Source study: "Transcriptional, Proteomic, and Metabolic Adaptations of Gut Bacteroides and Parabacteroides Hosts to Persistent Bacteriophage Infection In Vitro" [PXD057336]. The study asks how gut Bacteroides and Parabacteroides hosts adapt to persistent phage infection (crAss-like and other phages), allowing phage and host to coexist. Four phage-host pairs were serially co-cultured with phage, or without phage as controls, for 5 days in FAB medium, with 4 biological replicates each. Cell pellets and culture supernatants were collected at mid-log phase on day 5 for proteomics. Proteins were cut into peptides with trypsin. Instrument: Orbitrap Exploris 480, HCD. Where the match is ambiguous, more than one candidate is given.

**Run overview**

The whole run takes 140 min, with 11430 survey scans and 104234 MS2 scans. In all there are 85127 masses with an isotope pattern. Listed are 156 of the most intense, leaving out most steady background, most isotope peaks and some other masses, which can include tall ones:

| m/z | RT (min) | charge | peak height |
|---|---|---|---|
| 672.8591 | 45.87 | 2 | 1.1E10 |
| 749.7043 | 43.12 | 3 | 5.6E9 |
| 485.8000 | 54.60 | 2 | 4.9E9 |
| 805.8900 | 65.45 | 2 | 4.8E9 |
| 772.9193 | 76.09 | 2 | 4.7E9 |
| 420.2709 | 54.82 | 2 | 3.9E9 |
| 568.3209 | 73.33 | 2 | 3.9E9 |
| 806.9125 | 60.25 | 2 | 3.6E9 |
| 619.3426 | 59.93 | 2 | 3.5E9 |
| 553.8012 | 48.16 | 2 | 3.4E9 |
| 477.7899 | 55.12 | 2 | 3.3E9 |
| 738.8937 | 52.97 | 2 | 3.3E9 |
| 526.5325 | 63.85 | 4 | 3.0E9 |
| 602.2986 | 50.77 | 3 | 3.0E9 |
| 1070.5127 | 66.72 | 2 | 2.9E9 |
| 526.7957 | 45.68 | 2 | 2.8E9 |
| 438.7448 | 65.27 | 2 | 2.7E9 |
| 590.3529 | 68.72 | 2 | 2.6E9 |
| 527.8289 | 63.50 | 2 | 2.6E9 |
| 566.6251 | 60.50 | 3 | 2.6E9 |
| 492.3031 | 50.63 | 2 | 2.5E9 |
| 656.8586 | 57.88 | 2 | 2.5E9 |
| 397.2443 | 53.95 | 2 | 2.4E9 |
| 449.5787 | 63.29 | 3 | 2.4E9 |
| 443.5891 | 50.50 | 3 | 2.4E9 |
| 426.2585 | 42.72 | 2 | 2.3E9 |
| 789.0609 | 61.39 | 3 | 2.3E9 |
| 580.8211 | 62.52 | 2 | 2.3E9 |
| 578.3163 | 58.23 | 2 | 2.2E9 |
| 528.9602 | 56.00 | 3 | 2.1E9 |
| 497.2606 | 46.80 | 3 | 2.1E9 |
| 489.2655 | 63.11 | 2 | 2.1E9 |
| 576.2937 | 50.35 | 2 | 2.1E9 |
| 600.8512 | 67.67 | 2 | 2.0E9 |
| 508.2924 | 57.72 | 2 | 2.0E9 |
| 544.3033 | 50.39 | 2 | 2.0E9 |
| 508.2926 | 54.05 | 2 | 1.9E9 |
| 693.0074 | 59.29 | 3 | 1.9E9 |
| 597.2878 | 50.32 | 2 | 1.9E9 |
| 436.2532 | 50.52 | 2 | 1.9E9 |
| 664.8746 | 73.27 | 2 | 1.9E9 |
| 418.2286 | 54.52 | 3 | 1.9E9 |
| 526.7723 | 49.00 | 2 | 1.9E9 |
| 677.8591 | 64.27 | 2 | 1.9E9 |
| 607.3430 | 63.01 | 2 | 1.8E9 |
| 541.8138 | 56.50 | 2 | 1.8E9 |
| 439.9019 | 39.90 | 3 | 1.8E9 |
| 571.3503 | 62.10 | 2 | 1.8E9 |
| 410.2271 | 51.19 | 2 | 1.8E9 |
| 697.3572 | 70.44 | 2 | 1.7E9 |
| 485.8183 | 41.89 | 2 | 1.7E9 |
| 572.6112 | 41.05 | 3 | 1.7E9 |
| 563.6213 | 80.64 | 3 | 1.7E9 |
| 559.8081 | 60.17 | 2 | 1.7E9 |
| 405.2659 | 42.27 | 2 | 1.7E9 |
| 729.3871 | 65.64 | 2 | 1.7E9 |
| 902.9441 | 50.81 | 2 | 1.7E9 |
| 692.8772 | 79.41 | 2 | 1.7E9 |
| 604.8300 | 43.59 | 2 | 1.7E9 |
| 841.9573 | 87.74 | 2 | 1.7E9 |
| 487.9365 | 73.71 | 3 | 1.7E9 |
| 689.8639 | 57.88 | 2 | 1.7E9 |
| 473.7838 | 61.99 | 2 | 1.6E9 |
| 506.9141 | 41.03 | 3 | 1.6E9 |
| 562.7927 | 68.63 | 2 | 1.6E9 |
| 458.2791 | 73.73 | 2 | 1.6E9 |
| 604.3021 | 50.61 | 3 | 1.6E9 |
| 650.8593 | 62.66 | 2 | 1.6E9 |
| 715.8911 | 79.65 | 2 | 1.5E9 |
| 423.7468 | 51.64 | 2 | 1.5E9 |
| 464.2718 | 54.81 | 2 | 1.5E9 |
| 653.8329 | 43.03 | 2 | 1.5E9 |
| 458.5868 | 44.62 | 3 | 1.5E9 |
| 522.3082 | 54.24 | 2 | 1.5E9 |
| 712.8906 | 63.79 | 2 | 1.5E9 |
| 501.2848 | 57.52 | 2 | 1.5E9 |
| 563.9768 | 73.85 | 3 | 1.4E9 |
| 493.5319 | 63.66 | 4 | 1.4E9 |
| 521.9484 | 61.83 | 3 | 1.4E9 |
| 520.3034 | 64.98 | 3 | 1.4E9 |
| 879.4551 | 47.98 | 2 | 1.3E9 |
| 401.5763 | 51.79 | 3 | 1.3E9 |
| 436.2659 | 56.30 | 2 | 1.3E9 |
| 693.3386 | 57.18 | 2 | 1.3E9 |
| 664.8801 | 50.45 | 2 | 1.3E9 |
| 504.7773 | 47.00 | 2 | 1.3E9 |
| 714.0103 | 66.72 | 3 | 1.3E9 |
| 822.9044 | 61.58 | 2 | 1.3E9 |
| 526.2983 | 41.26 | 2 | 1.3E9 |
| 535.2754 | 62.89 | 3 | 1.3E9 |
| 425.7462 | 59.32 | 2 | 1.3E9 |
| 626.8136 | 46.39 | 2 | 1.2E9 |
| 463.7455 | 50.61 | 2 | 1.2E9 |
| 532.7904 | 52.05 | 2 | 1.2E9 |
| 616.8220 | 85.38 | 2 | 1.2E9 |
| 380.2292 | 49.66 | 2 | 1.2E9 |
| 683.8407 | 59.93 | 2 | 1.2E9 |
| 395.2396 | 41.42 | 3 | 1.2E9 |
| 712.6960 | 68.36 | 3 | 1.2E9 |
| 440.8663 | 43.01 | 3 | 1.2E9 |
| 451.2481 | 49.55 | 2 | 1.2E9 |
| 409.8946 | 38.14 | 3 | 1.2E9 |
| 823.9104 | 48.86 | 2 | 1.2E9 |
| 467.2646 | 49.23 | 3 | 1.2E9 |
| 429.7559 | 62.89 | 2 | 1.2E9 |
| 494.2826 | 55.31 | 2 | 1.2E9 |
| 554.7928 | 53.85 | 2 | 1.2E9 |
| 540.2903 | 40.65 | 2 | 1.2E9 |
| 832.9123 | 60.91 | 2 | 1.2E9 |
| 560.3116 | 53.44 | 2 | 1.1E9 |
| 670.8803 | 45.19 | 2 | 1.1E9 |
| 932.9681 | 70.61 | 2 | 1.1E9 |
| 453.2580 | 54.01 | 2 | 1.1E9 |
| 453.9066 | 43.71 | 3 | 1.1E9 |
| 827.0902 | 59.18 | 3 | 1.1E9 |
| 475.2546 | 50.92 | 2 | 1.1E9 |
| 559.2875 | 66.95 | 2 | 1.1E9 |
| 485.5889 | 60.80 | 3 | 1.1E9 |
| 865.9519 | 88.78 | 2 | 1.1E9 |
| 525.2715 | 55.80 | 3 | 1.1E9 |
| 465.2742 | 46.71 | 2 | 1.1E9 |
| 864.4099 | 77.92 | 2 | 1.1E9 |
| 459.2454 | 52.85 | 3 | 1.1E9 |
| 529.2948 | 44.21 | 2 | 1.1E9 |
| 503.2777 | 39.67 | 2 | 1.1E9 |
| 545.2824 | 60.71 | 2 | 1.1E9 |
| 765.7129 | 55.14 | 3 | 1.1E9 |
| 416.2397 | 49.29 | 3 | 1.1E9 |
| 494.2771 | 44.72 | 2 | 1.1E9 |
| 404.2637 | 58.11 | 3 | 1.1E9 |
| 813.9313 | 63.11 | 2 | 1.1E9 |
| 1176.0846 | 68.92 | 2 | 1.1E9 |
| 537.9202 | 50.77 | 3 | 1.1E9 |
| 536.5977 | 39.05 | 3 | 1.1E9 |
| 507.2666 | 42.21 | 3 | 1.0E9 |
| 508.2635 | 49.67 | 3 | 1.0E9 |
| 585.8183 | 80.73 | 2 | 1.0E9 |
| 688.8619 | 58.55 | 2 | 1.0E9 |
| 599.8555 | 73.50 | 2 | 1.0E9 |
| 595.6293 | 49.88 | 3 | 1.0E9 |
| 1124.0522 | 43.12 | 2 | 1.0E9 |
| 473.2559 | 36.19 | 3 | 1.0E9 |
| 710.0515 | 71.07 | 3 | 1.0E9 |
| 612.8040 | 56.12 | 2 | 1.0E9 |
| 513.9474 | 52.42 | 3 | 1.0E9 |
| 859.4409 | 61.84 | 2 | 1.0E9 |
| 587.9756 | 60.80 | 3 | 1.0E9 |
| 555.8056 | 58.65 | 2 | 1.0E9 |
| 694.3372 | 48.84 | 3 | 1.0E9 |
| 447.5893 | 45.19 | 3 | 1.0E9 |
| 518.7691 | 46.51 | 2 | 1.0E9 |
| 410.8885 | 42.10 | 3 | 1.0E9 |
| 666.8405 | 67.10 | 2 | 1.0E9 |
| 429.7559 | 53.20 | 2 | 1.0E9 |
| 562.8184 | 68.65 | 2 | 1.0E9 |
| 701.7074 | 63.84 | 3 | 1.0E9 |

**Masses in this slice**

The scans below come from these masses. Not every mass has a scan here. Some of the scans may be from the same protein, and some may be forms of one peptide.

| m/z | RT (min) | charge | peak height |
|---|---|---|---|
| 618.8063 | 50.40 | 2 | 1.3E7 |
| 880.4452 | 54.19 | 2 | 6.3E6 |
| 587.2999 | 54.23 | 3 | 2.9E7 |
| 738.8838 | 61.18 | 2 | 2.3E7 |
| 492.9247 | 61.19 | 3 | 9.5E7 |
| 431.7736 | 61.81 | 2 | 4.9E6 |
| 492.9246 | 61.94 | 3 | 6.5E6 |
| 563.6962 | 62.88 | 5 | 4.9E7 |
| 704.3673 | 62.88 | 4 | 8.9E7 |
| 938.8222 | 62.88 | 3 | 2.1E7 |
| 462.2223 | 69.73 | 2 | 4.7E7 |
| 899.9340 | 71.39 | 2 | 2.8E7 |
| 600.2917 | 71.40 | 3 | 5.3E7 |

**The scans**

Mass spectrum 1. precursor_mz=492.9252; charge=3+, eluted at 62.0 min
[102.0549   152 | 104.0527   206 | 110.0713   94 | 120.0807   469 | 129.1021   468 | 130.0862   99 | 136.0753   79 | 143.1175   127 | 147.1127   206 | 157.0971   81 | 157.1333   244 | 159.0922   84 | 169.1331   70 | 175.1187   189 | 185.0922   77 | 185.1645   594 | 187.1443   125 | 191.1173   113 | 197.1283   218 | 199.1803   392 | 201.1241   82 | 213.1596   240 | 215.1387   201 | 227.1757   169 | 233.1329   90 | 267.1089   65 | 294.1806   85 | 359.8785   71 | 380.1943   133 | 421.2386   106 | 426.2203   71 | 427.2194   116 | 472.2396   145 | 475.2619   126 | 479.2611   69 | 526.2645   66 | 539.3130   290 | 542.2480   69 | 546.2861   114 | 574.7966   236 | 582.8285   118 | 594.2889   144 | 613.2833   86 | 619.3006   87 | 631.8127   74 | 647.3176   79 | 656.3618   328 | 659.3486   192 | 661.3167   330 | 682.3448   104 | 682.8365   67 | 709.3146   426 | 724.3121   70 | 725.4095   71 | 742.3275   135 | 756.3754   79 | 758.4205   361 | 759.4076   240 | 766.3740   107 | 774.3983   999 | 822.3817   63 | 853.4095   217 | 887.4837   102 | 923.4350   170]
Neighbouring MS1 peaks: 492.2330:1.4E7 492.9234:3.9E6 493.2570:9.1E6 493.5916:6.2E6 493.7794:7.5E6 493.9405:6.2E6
Peak annotations: imm. F at 120.0807, imm. W at 159.0922, y1 at 175.1187, a2 at 187.1443, b2-H2O at 197.1283, b2 at 215.1387, y4 at 475.2619, y8 2+ at 526.2645, y9 2+ at 574.7966, y10 2+ at 631.8127, y11 2+ at 682.3448, y7 at 923.4350
Best match: ITNPKDFWNVSR, 99%
From: Chromosome partition protein Smc (DWX27_11250, A0AAQ0LMA8, Bacteroides intestinalis)
Probable co-eluting peptide: AIKDIDIDDNAFK (3+), giving y1 at 147.1127, y2 at 294.1806, y4 at 479.2611, y5 at 594.2889, b6 at 656.3618, y6 at 709.3146

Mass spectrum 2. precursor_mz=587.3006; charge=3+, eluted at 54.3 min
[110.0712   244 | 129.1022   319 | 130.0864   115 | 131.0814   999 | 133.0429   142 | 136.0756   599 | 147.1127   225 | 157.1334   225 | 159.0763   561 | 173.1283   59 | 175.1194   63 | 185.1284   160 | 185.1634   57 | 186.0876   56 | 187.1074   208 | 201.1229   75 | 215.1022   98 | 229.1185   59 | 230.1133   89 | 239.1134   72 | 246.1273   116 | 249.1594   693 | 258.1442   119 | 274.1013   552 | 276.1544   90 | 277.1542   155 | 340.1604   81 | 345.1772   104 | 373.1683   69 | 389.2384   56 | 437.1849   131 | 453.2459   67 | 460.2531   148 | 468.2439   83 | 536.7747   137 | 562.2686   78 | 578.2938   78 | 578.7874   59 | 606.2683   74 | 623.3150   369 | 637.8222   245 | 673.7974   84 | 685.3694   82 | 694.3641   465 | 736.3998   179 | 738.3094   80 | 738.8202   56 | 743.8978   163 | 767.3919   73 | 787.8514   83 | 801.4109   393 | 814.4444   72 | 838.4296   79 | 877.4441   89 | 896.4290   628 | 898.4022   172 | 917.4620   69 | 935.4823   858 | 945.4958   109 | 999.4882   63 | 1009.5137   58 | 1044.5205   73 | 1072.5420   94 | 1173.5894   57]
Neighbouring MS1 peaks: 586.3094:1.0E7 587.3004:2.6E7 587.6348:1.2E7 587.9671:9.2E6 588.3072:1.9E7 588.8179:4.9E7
Peak annotations: imm. H at 110.0712, y1-H2O at 129.1022, y1-NH3 at 130.0864, a2 at 131.0814, imm. Y at 136.0756, y1 at 147.1127, internal AL-CO at 157.1334, b2 at 159.0763, internal AL at 185.1284, internal DV-CO at 187.1074, internal DV at 215.1022, internal TH at 239.1134, y2-H2O at 258.1442, b3 at 274.1013, y2 at 276.1544, internal TTH at 340.1604, a4 at 345.1772, b4 at 373.1683, y3 at 389.2384, internal LTTH at 453.2459, y9 2+ at 468.2439, y10 2+ at 536.7747, y11-H2O 2+ at 578.2938, y11-NH3 2+ at 578.7874, y12 2+ at 637.8222, y13 2+ at 694.3641, y14 2+ at 743.8978, y7 at 767.3919, y15 2+ at 801.4109, y8 at 838.4296, y9 at 935.4823, y10 at 1072.5420, y11 at 1173.5894
Best match: SADVLTTHPAGSYALEK, 99%
From: Chromosome partition protein Smc (DWX27_11250, A0AAQ0LMA8, Bacteroides intestinalis)

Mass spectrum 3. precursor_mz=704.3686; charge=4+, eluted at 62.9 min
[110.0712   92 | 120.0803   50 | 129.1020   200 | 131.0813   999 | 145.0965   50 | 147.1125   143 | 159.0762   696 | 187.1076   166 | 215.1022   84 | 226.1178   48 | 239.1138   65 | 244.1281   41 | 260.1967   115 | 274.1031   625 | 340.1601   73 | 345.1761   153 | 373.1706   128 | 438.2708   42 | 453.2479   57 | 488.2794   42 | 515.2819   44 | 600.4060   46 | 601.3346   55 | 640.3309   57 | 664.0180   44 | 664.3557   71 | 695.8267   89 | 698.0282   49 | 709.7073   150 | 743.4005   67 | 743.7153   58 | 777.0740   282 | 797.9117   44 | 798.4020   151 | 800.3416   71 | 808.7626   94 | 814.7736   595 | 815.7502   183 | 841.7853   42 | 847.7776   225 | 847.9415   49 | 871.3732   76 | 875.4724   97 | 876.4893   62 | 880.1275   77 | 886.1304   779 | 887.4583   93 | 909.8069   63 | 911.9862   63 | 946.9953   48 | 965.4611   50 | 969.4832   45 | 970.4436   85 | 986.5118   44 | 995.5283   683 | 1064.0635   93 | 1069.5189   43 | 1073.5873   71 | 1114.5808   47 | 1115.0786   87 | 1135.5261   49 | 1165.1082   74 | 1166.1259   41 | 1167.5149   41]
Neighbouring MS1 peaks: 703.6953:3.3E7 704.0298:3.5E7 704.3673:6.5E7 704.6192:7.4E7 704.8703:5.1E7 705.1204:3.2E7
Against scan 2, the neutral mass is about 1054.57 Da heavier. Recurring here: scan 2's b2, b3, b4 and y1. Shifted by that mass, divided by the ion's charge: that scan's y9 2+ to 995.5283 (y18 2+ here), y10 2+ to 1064.0635 (y19 2+ here), y12 2+ to 1165.1082 (y21 2+ here).
Peak annotations: imm. H at 110.0712, y1-H2O at 129.1020, a2 at 131.0813, y1 at 147.1125, b2 at 159.0762, internal DV-CO at 187.1076, internal DV at 215.1022, internal PAG at 226.1178, internal TH at 239.1138, internal KD at 244.1281, y2 at 260.1967, b3 at 274.1031, internal TTH at 340.1601, a4 at 345.1761, b4 at 373.1706, internal LTTH at 453.2479, y5 at 600.4060, y10 2+ at 601.3346, y18 3+ at 664.0180, y18 3+ 13C at 664.3557, y19 3+ at 709.7073, y20 3+ at 743.4005, y21 3+ at 777.0740, b16-H2O 2+ at 798.4020, y22 3+ at 814.7736, y23 3+ at 847.7776, y24 3+ at 886.1304, y25 3+ at 909.8069, y17 2+ at 946.9953, y18-H2O 2+ at 986.5118, y18 2+ at 995.5283, y19 2+ at 1064.0635, y9 at 1073.5873, y20 2+ at 1114.5808, y20 2+ 13C at 1115.0786, y21 2+ at 1165.1082
Best match: SADVLTTHPAGSYALEKDDKDQLVLK, 99%
From: Chromosome partition protein Smc (DWX27_11250, A0AAQ0LMA8, Bacteroides intestinalis)

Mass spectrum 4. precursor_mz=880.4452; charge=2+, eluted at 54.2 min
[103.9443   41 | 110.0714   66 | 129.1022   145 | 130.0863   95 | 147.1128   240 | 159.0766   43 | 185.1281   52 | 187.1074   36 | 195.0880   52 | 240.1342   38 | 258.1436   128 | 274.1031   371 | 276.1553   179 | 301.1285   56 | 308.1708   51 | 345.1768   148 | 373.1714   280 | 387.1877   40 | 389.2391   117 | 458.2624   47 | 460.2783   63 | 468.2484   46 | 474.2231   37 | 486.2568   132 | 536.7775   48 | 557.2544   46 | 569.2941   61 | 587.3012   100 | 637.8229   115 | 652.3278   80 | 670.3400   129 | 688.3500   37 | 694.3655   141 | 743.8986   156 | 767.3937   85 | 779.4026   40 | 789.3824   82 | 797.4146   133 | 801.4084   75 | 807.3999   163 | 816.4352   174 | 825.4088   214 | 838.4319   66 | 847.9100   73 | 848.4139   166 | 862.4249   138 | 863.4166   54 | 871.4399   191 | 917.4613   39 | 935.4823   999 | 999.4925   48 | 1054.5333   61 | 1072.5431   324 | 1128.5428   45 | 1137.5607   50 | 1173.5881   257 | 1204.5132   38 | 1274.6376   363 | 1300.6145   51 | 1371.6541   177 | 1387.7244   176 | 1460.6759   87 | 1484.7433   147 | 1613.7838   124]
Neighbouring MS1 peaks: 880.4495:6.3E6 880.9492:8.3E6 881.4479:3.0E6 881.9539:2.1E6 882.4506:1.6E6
Same neutral mass as scan 2, in a different charge state and at about the same time. The peaks in common include scan 2's y9 2+, y10, y10 2+, y11, y12 2+, y13 2+, y14 2+ and y15 2+.
Peak annotations: imm. H at 110.0714, y1-H2O at 129.1022, y1-NH3 at 130.0863, y1 at 147.1128, b2 at 159.0766, internal AL at 185.1281, y2-H2O at 258.1436, b3 at 274.1031, y2 at 276.1553, a4 at 345.1768, b4 at 373.1714, y3 at 389.2391, a5 at 458.2624, y4 at 460.2783, y9 2+ at 468.2484, b5 at 486.2568, y10 2+ at 536.7775, b6-H2O at 569.2941, b6 at 587.3012, y12 2+ at 637.8229, b7-H2O at 670.3400, b7 at 688.3500, y13 2+ at 694.3655, y14 2+ at 743.8986, y7 at 767.3937, a8 at 797.4146, y15 2+ at 801.4084, b16 2+ at 807.3999, b8 at 825.4088, y8 at 838.4319, precursor-H2O 2+ at 871.4399, y9 at 935.4823, y10-H2O at 1054.5333, y10 at 1072.5431, b12 at 1137.5607, y11 at 1173.5881, y12 at 1274.6376, b13 at 1300.6145, b14 at 1371.6541, y13 at 1387.7244, b15 at 1484.7433, b16 at 1613.7838
Best match: SADVLTTHPAGSYALEK, 99%
From: Chromosome partition protein Smc (DWX27_11250, A0AAQ0LMA8, Bacteroides intestinalis)

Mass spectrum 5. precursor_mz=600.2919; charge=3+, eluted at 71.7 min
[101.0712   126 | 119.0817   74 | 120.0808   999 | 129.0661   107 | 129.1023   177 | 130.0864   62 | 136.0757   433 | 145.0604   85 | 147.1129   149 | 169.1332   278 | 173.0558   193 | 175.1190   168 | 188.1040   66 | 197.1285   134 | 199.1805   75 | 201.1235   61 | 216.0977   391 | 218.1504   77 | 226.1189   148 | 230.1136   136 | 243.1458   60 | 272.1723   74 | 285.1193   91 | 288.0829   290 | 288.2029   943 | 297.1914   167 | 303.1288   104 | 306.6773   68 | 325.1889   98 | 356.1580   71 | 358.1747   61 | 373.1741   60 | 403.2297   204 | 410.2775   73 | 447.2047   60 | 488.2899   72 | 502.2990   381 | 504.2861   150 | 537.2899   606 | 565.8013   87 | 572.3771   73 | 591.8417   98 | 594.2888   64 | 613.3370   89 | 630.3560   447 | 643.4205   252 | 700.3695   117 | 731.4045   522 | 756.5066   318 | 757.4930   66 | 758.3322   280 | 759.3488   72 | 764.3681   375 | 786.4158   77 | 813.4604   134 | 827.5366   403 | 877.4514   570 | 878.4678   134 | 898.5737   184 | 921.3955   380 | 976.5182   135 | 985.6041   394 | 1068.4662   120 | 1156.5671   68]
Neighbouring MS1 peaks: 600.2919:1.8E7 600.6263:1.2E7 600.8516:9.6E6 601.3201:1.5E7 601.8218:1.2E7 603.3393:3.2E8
Peak annotations: imm. Q at 101.0712, imm. F at 120.0808, imm. Y at 136.0757, a2 at 145.0604, b2 at 173.0558, y1 at 175.1190, internal TQ at 230.1136, internal NK at 243.1458, b3 at 288.0829, y2 at 288.2029, y5-H2O 2+ at 306.6773, internal NKD at 358.1747, y3 at 403.2297, y4 at 502.2990, precursor-H2O 3+ at 594.2888, y5-NH3 at 613.3370, y5 at 630.3560, y6 at 731.4045, b7 at 758.3322, y7 at 878.4678, b8 at 921.3955, b9 at 1068.4662, y9 at 1156.5671
Best match: DGDINKDYFTQVDIR, 99%
From: Chromosome partition protein Smc (DWX27_11250, A0AAQ0LMA8, Bacteroides intestinalis)
Probable co-eluting peptide: TNSAALAQILAK (2+), giving y1 at 147.1129, b2 at 216.0977, y2 at 218.1504, b3 at 303.1288, y5 at 572.3771, y8 at 827.5366, y9 at 898.5737, y10 at 985.6041

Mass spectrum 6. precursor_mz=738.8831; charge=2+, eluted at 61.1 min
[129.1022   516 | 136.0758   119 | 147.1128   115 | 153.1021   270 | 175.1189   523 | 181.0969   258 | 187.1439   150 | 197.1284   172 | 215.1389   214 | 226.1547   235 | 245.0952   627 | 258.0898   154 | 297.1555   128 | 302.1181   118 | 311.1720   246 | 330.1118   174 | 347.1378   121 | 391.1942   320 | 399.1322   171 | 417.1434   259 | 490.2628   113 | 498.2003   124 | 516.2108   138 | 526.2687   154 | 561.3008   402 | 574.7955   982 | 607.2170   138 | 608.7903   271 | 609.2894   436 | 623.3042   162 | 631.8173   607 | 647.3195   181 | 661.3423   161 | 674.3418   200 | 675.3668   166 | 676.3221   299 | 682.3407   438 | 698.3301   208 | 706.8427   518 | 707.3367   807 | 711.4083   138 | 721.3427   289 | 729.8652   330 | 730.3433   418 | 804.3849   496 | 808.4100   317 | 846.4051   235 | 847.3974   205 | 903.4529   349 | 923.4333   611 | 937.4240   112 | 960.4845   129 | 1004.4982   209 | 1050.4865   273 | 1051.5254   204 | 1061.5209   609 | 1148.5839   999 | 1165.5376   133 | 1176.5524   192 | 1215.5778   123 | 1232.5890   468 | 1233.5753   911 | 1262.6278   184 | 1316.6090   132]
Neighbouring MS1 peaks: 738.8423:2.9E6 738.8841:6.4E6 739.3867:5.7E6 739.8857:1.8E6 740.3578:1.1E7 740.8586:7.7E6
The same neutral mass as scan 1, in a different charge state. Recurring here: scan 1's b2, y1, y7, y8 2+, y9 2+, y10 2+ and y11 2+.
Peak annotations: y1 at 175.1189, a2 at 187.1439, b2-H2O at 197.1284, b2 at 215.1389, b3-H2O at 311.1720, internal KDF at 391.1942, y8 2+ at 526.2687, y9 2+ at 574.7955, y10-NH3 2+ at 623.3042, y10 2+ at 631.8173, y5 at 661.3423, y11 2+ at 682.3407, y6 at 808.4100, y7 at 923.4333, y8 at 1051.5254, y9 at 1148.5839, y10 at 1262.6278
Best match: ITNPKDFWNVSR, 99%
From: Chromosome partition protein Smc (DWX27_11250, A0AAQ0LMA8, Bacteroides intestinalis)

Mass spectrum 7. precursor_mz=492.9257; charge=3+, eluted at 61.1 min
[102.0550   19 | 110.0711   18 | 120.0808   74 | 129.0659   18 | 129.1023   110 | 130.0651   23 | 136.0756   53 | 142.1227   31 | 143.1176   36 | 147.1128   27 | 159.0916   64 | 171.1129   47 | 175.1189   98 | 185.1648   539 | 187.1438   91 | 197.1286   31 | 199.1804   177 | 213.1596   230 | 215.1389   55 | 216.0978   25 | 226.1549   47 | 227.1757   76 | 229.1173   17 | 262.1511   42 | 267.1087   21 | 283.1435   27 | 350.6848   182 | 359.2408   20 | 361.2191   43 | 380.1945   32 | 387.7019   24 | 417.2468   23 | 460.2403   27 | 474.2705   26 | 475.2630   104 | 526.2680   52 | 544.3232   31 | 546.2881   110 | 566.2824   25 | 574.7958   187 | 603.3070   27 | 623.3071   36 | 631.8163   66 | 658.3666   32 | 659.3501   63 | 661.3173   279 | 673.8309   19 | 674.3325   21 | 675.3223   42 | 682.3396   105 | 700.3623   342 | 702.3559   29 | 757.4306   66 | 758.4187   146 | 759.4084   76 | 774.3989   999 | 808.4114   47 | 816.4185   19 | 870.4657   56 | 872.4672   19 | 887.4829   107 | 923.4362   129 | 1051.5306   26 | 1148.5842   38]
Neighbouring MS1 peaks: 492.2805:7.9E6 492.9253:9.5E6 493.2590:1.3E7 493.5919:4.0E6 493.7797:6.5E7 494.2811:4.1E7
The same precursor as scan 1. The peaks in common include that scan's b2, y1, y4, y7, y8 2+, y9 2+, y10 2+ and y11 2+.
Peak annotations: imm. F at 120.0808, imm. W at 159.0916, y1 at 175.1189, a2 at 187.1438, b2-H2O at 197.1286, b2 at 215.1389, y2 at 262.1511, y3 at 361.2191, y4 at 475.2630, y8 2+ at 526.2680, y9-NH3 2+ at 566.2824, y9 2+ at 574.7958, y10-NH3 2+ at 623.3071, y10 2+ at 631.8163, y11-NH3 2+ at 673.8309, internal PKDFW at 674.3325, y11 2+ at 682.3396, y6 at 808.4114, b7 at 816.4185, y7 at 923.4362, y8 at 1051.5306, y9 at 1148.5842
Best match: ITNPKDFWNVSR, 99%
From: Chromosome partition protein Smc (DWX27_11250, A0AAQ0LMA8, Bacteroides intestinalis)
Probable co-eluting peptide: IGIPEDAIR (2+), giving b2 at 171.1129, y3 at 359.2408, y4 at 474.2705, y5 at 603.3070, y6 at 700.3623, y8 at 870.4657

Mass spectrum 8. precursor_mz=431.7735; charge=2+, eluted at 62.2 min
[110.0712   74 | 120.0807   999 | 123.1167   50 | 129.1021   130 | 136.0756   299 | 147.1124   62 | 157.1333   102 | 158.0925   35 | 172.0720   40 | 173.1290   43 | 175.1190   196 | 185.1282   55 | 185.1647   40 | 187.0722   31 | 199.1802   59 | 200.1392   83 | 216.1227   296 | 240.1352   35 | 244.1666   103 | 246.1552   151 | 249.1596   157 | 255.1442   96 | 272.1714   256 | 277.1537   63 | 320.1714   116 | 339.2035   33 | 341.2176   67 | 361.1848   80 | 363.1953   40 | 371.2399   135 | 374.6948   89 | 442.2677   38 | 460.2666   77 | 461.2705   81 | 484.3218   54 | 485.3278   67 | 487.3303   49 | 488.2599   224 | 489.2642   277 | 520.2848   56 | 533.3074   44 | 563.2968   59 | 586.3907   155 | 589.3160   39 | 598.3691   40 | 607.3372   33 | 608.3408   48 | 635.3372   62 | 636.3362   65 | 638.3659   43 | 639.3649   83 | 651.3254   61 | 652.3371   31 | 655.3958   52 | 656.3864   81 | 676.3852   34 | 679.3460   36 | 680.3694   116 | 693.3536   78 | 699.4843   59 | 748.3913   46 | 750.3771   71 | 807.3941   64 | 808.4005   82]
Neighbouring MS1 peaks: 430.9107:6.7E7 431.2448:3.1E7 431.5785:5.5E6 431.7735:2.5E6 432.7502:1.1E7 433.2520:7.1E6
Peak annotations: y1-H2O at 129.1021, imm. Y at 136.0756, y1 at 147.1124, y4 2+ at 244.1666, a2 at 249.1596, b2 at 277.1537, y4 at 487.3303, y5 at 586.3907, y6 at 699.4843
Best match: YLVIQVK, 90%
From: Chromosome partition protein Smc (DWX27_11250, A0AAQ0LMA8, Bacteroides intestinalis)
Probable co-eluting peptide: RYPAFGNLVPR (3+), giving y1 at 175.1190, y2 at 272.1714, b2 at 320.1714, y3 at 371.2399, y4 at 484.3218, b4 at 488.2599, y5 at 598.3691

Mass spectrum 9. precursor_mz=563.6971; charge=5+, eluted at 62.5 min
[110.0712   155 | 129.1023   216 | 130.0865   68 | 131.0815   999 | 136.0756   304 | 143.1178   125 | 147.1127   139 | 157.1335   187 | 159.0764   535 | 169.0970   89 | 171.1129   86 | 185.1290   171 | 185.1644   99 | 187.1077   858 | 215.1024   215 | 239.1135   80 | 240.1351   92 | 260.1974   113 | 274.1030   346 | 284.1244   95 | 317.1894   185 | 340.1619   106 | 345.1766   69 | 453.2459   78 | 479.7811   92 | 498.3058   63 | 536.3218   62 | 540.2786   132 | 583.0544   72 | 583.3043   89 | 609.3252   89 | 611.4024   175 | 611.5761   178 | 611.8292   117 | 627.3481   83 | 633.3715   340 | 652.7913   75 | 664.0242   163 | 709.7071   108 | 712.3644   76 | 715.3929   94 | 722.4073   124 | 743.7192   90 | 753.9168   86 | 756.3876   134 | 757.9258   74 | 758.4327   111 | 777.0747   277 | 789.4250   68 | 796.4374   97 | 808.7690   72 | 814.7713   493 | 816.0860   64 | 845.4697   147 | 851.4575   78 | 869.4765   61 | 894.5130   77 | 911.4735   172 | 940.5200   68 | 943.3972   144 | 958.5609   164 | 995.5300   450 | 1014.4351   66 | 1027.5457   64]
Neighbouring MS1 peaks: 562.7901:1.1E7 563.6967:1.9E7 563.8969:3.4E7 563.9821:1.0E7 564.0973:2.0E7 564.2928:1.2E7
The same neutral mass as scan 3, in a different charge state and at about the same time. Shared peaks include scan 3's b3, y1, y2, y18 2+, y18 3+, y19 3+, y21 3+ and y22 3+.
Peak annotations: imm. H at 110.0712, y1-H2O at 129.1023, y1-NH3 at 130.0865, a2 at 131.0815, imm. Y at 136.0756, y1 at 147.1127, b2 at 159.0764, internal PA at 169.0970, internal DV-CO at 187.1077, internal DV at 215.1024, internal TH at 239.1135, y2 at 260.1974, b3 at 274.1030, internal TTH at 340.1619, internal LTTH at 453.2459, y8 2+ at 479.7811, y18 3+ at 664.0242, y19 3+ at 709.7071, y12 2+ at 722.4073, y13 2+ at 757.9258, y13 2+ 13C at 758.4327, y21 3+ at 777.0747, y22 3+ at 814.7713, y16 2+ at 911.4735, y8 at 958.5609, y18 2+ at 995.5300
Best match: SADVLTTHPAGSYALEKDDKDQLVLK, 90%
From: Chromosome partition protein Smc (DWX27_11250, A0AAQ0LMA8, Bacteroides intestinalis)
Probable co-eluting peptide: ALKGQIPADYPYVVR (3+), giving b2 at 185.1290, b5 at 498.3058, y4 at 536.3218, y5 at 633.3715, y6 at 796.4374

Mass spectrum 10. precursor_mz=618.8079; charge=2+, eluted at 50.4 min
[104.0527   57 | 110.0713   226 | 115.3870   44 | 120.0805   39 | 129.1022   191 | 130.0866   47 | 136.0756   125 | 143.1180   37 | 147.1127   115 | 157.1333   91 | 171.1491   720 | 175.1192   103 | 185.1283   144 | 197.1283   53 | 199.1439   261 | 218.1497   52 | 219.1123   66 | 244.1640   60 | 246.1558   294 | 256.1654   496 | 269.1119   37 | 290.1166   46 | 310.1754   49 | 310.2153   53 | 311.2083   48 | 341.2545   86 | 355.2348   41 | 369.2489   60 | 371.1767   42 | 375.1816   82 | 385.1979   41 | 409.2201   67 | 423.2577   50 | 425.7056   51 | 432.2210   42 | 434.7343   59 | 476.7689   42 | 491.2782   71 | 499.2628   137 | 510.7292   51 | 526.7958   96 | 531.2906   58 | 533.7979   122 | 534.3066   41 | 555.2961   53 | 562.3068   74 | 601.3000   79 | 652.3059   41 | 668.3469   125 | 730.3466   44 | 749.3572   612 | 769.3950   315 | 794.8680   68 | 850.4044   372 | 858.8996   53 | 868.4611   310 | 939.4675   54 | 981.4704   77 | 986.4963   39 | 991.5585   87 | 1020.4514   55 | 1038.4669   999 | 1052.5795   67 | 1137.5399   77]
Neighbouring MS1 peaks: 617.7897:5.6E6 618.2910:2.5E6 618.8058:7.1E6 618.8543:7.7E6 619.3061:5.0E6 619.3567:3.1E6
Peak annotations: imm. M at 104.0527, imm. Y at 136.0756, a2 at 171.1491, b2 at 199.1439, y2 at 246.1558, b3 at 256.1654, internal GMT at 290.1166, y6 2+ at 375.1816, y3 at 409.2201, y7 2+ at 425.7056, y9-H2O 2+ at 510.7292, y5 at 652.3059, y6 at 749.3572, y7 at 850.4044, y9-H2O at 1020.4514, y9 at 1038.4669, y10 at 1137.5399
Best match: VVGMTPNEYRA, 99%
From: Regulatory protein PchR (pchR_1, A0A6N2V1U2, Bacteroides intestinalis)
Probable co-eluting peptide: LAAIVTHVADAR (2+), giving y1 at 175.1192, b2 at 185.1283, b4 at 369.2489, y4 at 432.2210, y5 at 531.2906, y6 at 668.3469, y7 at 769.3950, y8 at 868.4611, b10 at 991.5585, y10 at 1052.5795

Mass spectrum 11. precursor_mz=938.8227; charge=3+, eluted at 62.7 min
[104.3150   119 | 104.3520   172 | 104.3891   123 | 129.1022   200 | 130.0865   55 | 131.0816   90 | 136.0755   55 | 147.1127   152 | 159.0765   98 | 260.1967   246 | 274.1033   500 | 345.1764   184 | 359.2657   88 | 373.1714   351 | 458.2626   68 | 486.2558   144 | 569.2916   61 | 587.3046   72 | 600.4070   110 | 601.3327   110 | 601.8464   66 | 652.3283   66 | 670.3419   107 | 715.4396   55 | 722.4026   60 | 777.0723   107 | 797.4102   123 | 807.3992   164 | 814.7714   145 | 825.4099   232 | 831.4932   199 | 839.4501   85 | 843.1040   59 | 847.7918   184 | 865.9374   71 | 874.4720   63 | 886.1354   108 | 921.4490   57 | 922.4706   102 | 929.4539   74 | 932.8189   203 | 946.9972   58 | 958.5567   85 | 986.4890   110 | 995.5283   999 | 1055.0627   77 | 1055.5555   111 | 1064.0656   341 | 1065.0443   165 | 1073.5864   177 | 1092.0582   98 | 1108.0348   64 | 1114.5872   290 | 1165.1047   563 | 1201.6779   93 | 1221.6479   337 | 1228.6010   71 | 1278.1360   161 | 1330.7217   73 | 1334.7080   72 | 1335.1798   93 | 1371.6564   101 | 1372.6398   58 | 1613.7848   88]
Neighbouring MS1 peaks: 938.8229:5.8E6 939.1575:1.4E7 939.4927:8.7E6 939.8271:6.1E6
Same neutral mass as scan 3, at another charge and at about the same time. Recurring here: that scan's y9, y17 2+, y18 2+, y19 2+, y20 2+, y21 2+, y23 3+ and y24 3+.
Peak annotations: y1-H2O at 129.1022, y1-NH3 at 130.0865, a2 at 131.0816, imm. Y at 136.0755, y1 at 147.1127, b2 at 159.0765, y2 at 260.1967, b3 at 274.1033, a4 at 345.1764, y3 at 359.2657, b4 at 373.1714, a5 at 458.2626, b5 at 486.2558, b6 at 587.3046, y5 at 600.4070, b7-H2O at 670.3419, y6 at 715.4396, y12 2+ at 722.4026, a8 at 797.4102, b16 2+ at 807.3992, b8 at 825.4099, y14 2+ at 839.4501, y23 3+ at 847.7918, y24 3+ at 886.1354, b9 at 922.4706, precursor-H2O 3+ at 932.8189, y17 2+ at 946.9972, y8 at 958.5567, y18 2+ at 995.5283, y19-H2O 2+ at 1055.0627, y19-H2O 2+ 13C at 1055.5555, y19 2+ at 1064.0656, y9 at 1073.5864, b21 2+ at 1108.0348, y20 2+ at 1114.5872, y21 2+ at 1165.1047, y10 at 1201.6779, y22 2+ at 1221.6479, b23 2+ at 1228.6010, b24 2+ at 1278.1360, y11 at 1330.7217, b14 at 1371.6564, b16 at 1613.7848
Best match: SADVLTTHPAGSYALEKDDKDQLVLK, 99%
From: Chromosome partition protein Smc (DWX27_11250, A0AAQ0LMA8, Bacteroides intestinalis)

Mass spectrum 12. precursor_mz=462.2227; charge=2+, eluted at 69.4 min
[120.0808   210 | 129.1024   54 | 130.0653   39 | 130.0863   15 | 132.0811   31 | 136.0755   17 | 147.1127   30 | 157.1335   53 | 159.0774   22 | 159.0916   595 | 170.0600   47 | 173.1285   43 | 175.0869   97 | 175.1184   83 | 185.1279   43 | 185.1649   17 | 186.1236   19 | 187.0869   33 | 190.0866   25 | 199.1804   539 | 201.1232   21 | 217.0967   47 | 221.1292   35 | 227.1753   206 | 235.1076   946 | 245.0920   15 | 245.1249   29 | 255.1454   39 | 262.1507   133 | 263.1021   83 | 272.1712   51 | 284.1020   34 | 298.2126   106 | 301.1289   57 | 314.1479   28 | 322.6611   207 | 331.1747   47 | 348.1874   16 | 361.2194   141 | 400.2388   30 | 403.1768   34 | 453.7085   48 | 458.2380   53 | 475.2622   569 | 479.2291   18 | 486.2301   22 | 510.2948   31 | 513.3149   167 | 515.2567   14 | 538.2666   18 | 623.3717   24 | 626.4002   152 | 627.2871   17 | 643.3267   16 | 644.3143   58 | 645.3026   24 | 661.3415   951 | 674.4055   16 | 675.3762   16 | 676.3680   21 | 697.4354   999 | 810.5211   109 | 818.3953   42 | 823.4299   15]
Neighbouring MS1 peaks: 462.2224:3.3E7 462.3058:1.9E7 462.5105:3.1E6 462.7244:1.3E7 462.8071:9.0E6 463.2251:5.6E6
Compared with scan 7, this peptide measures about 553.32 Da lighter. Recurring here: that scan's y1, y2, y3 and y4. Moved by the same mass: scan 7's b7 to 263.1021 (b2 here).
Peak annotations: imm. F at 120.0808, imm. W at 159.0916, y1 at 175.1184, a2 at 235.1076, b2-H2O at 245.0920, y2-NH3 at 245.1249, y2 at 262.1507, b2 at 263.1021, internal WN at 301.1289, y5-NH3 2+ at 322.6611, y5 2+ at 331.1747, y3 at 361.2194, precursor-NH3 2+ at 453.7085, y4-NH3 at 458.2380, y4 at 475.2622, y5-H2O at 643.3267, y5-NH3 at 644.3143, y5 at 661.3415
Best match: DFWNVSR, 99%
From: Chromosome partition protein Smc (DWX27_11250, A0AAQ0LMA8, Bacteroides intestinalis)
Probable co-eluting peptide: IIAILQPR (2+), giving b2 at 227.1753, y2 at 272.1712, b3 at 298.2126, y4 at 513.3149, y5 at 626.4002, y6 at 697.4354, y7 at 810.5211

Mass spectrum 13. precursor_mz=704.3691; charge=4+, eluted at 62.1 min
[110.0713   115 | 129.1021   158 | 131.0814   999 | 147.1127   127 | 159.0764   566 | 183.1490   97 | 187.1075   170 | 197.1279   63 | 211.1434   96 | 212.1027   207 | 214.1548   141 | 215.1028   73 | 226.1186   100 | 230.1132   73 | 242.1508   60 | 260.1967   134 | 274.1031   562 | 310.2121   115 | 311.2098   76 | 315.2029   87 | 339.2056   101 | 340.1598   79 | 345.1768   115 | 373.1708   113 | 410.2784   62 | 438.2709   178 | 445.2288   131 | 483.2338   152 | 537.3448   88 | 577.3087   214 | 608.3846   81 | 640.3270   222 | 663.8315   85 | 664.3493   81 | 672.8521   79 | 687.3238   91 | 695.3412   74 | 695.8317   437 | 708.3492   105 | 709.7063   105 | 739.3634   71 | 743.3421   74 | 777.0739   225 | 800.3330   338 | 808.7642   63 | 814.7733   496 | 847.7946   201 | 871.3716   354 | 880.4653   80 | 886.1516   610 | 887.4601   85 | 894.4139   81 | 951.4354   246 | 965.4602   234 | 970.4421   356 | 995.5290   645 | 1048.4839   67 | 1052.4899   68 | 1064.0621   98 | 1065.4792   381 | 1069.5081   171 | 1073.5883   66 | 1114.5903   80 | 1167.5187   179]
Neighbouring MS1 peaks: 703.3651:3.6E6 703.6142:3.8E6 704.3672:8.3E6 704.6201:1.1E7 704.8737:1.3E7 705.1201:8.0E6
Same neutral mass as scan 11, in a different charge state. Shared peaks include scan 11's b4, y1, y2, y9, y18 2+, y19 2+, y20 2+ and y23 3+.
Peak annotations: imm. H at 110.0713, y1-H2O at 129.1021, a2 at 131.0814, y1 at 147.1127, b2 at 159.0764, internal PAG at 226.1186, y2 at 260.1967, b3 at 274.1031, internal TTH at 340.1598, a4 at 345.1768, b4 at 373.1708, y19 3+ at 709.7063, y21 3+ at 777.0739, y22 3+ at 814.7733, y23 3+ at 847.7946, y18 2+ at 995.5290, y19 2+ at 1064.0621, y9 at 1073.5883, y20 2+ at 1114.5903
Best match: SADVLTTHPAGSYALEKDDKDQLVLK, 90%
From: Chromosome partition protein Smc (DWX27_11250, A0AAQ0LMA8, Bacteroides intestinalis)

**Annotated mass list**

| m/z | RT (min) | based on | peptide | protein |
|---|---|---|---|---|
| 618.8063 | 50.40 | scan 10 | VVGMTPNEYRA | Regulatory protein PchR (A0A6N2V1U2) |
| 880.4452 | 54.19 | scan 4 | SADVLTTHPAGSYALEK | Chromosome partition protein Smc (A0AAQ0LMA8) |
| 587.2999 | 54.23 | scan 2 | SADVLTTHPAGSYALEK | Chromosome partition protein Smc (A0AAQ0LMA8) |
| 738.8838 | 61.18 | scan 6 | ITNPKDFWNVSR | Chromosome partition protein Smc (A0AAQ0LMA8) |
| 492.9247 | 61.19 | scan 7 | ITNPKDFWNVSR | Chromosome partition protein Smc (A0AAQ0LMA8) |
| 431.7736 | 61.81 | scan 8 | YLVIQVK | Chromosome partition protein Smc (A0AAQ0LMA8) |
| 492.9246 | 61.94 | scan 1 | ITNPKDFWNVSR | Chromosome partition protein Smc (A0AAQ0LMA8) |
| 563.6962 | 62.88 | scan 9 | SADVLTTHPAGSYALEKDDKDQLVLK | Chromosome partition protein Smc (A0AAQ0LMA8) |
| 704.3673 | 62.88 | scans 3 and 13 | SADVLTTHPAGSYALEKDDKDQLVLK | Chromosome partition protein Smc (A0AAQ0LMA8) |
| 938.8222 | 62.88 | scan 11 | SADVLTTHPAGSYALEKDDKDQLVLK | Chromosome partition protein Smc (A0AAQ0LMA8) |
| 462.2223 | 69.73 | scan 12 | DFWNVSR | Chromosome partition protein Smc (A0AAQ0LMA8) |
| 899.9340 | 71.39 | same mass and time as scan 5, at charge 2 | DGDINKDYFTQVDIR | Chromosome partition protein Smc (A0AAQ0LMA8) |
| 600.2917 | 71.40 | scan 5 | DGDINKDYFTQVDIR | Chromosome partition protein Smc (A0AAQ0LMA8) |

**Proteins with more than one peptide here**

- Scans 1, 2, 3, 4, 5, 6, 7, 8, 9, 11, 12 and 13: 6 peptides of Chromosome partition protein Smc (DWX27_11250, A0AAQ0LMA8, Bacteroides intestinalis). These scans cover residues 223-237 and 248-292 of its 292 residues.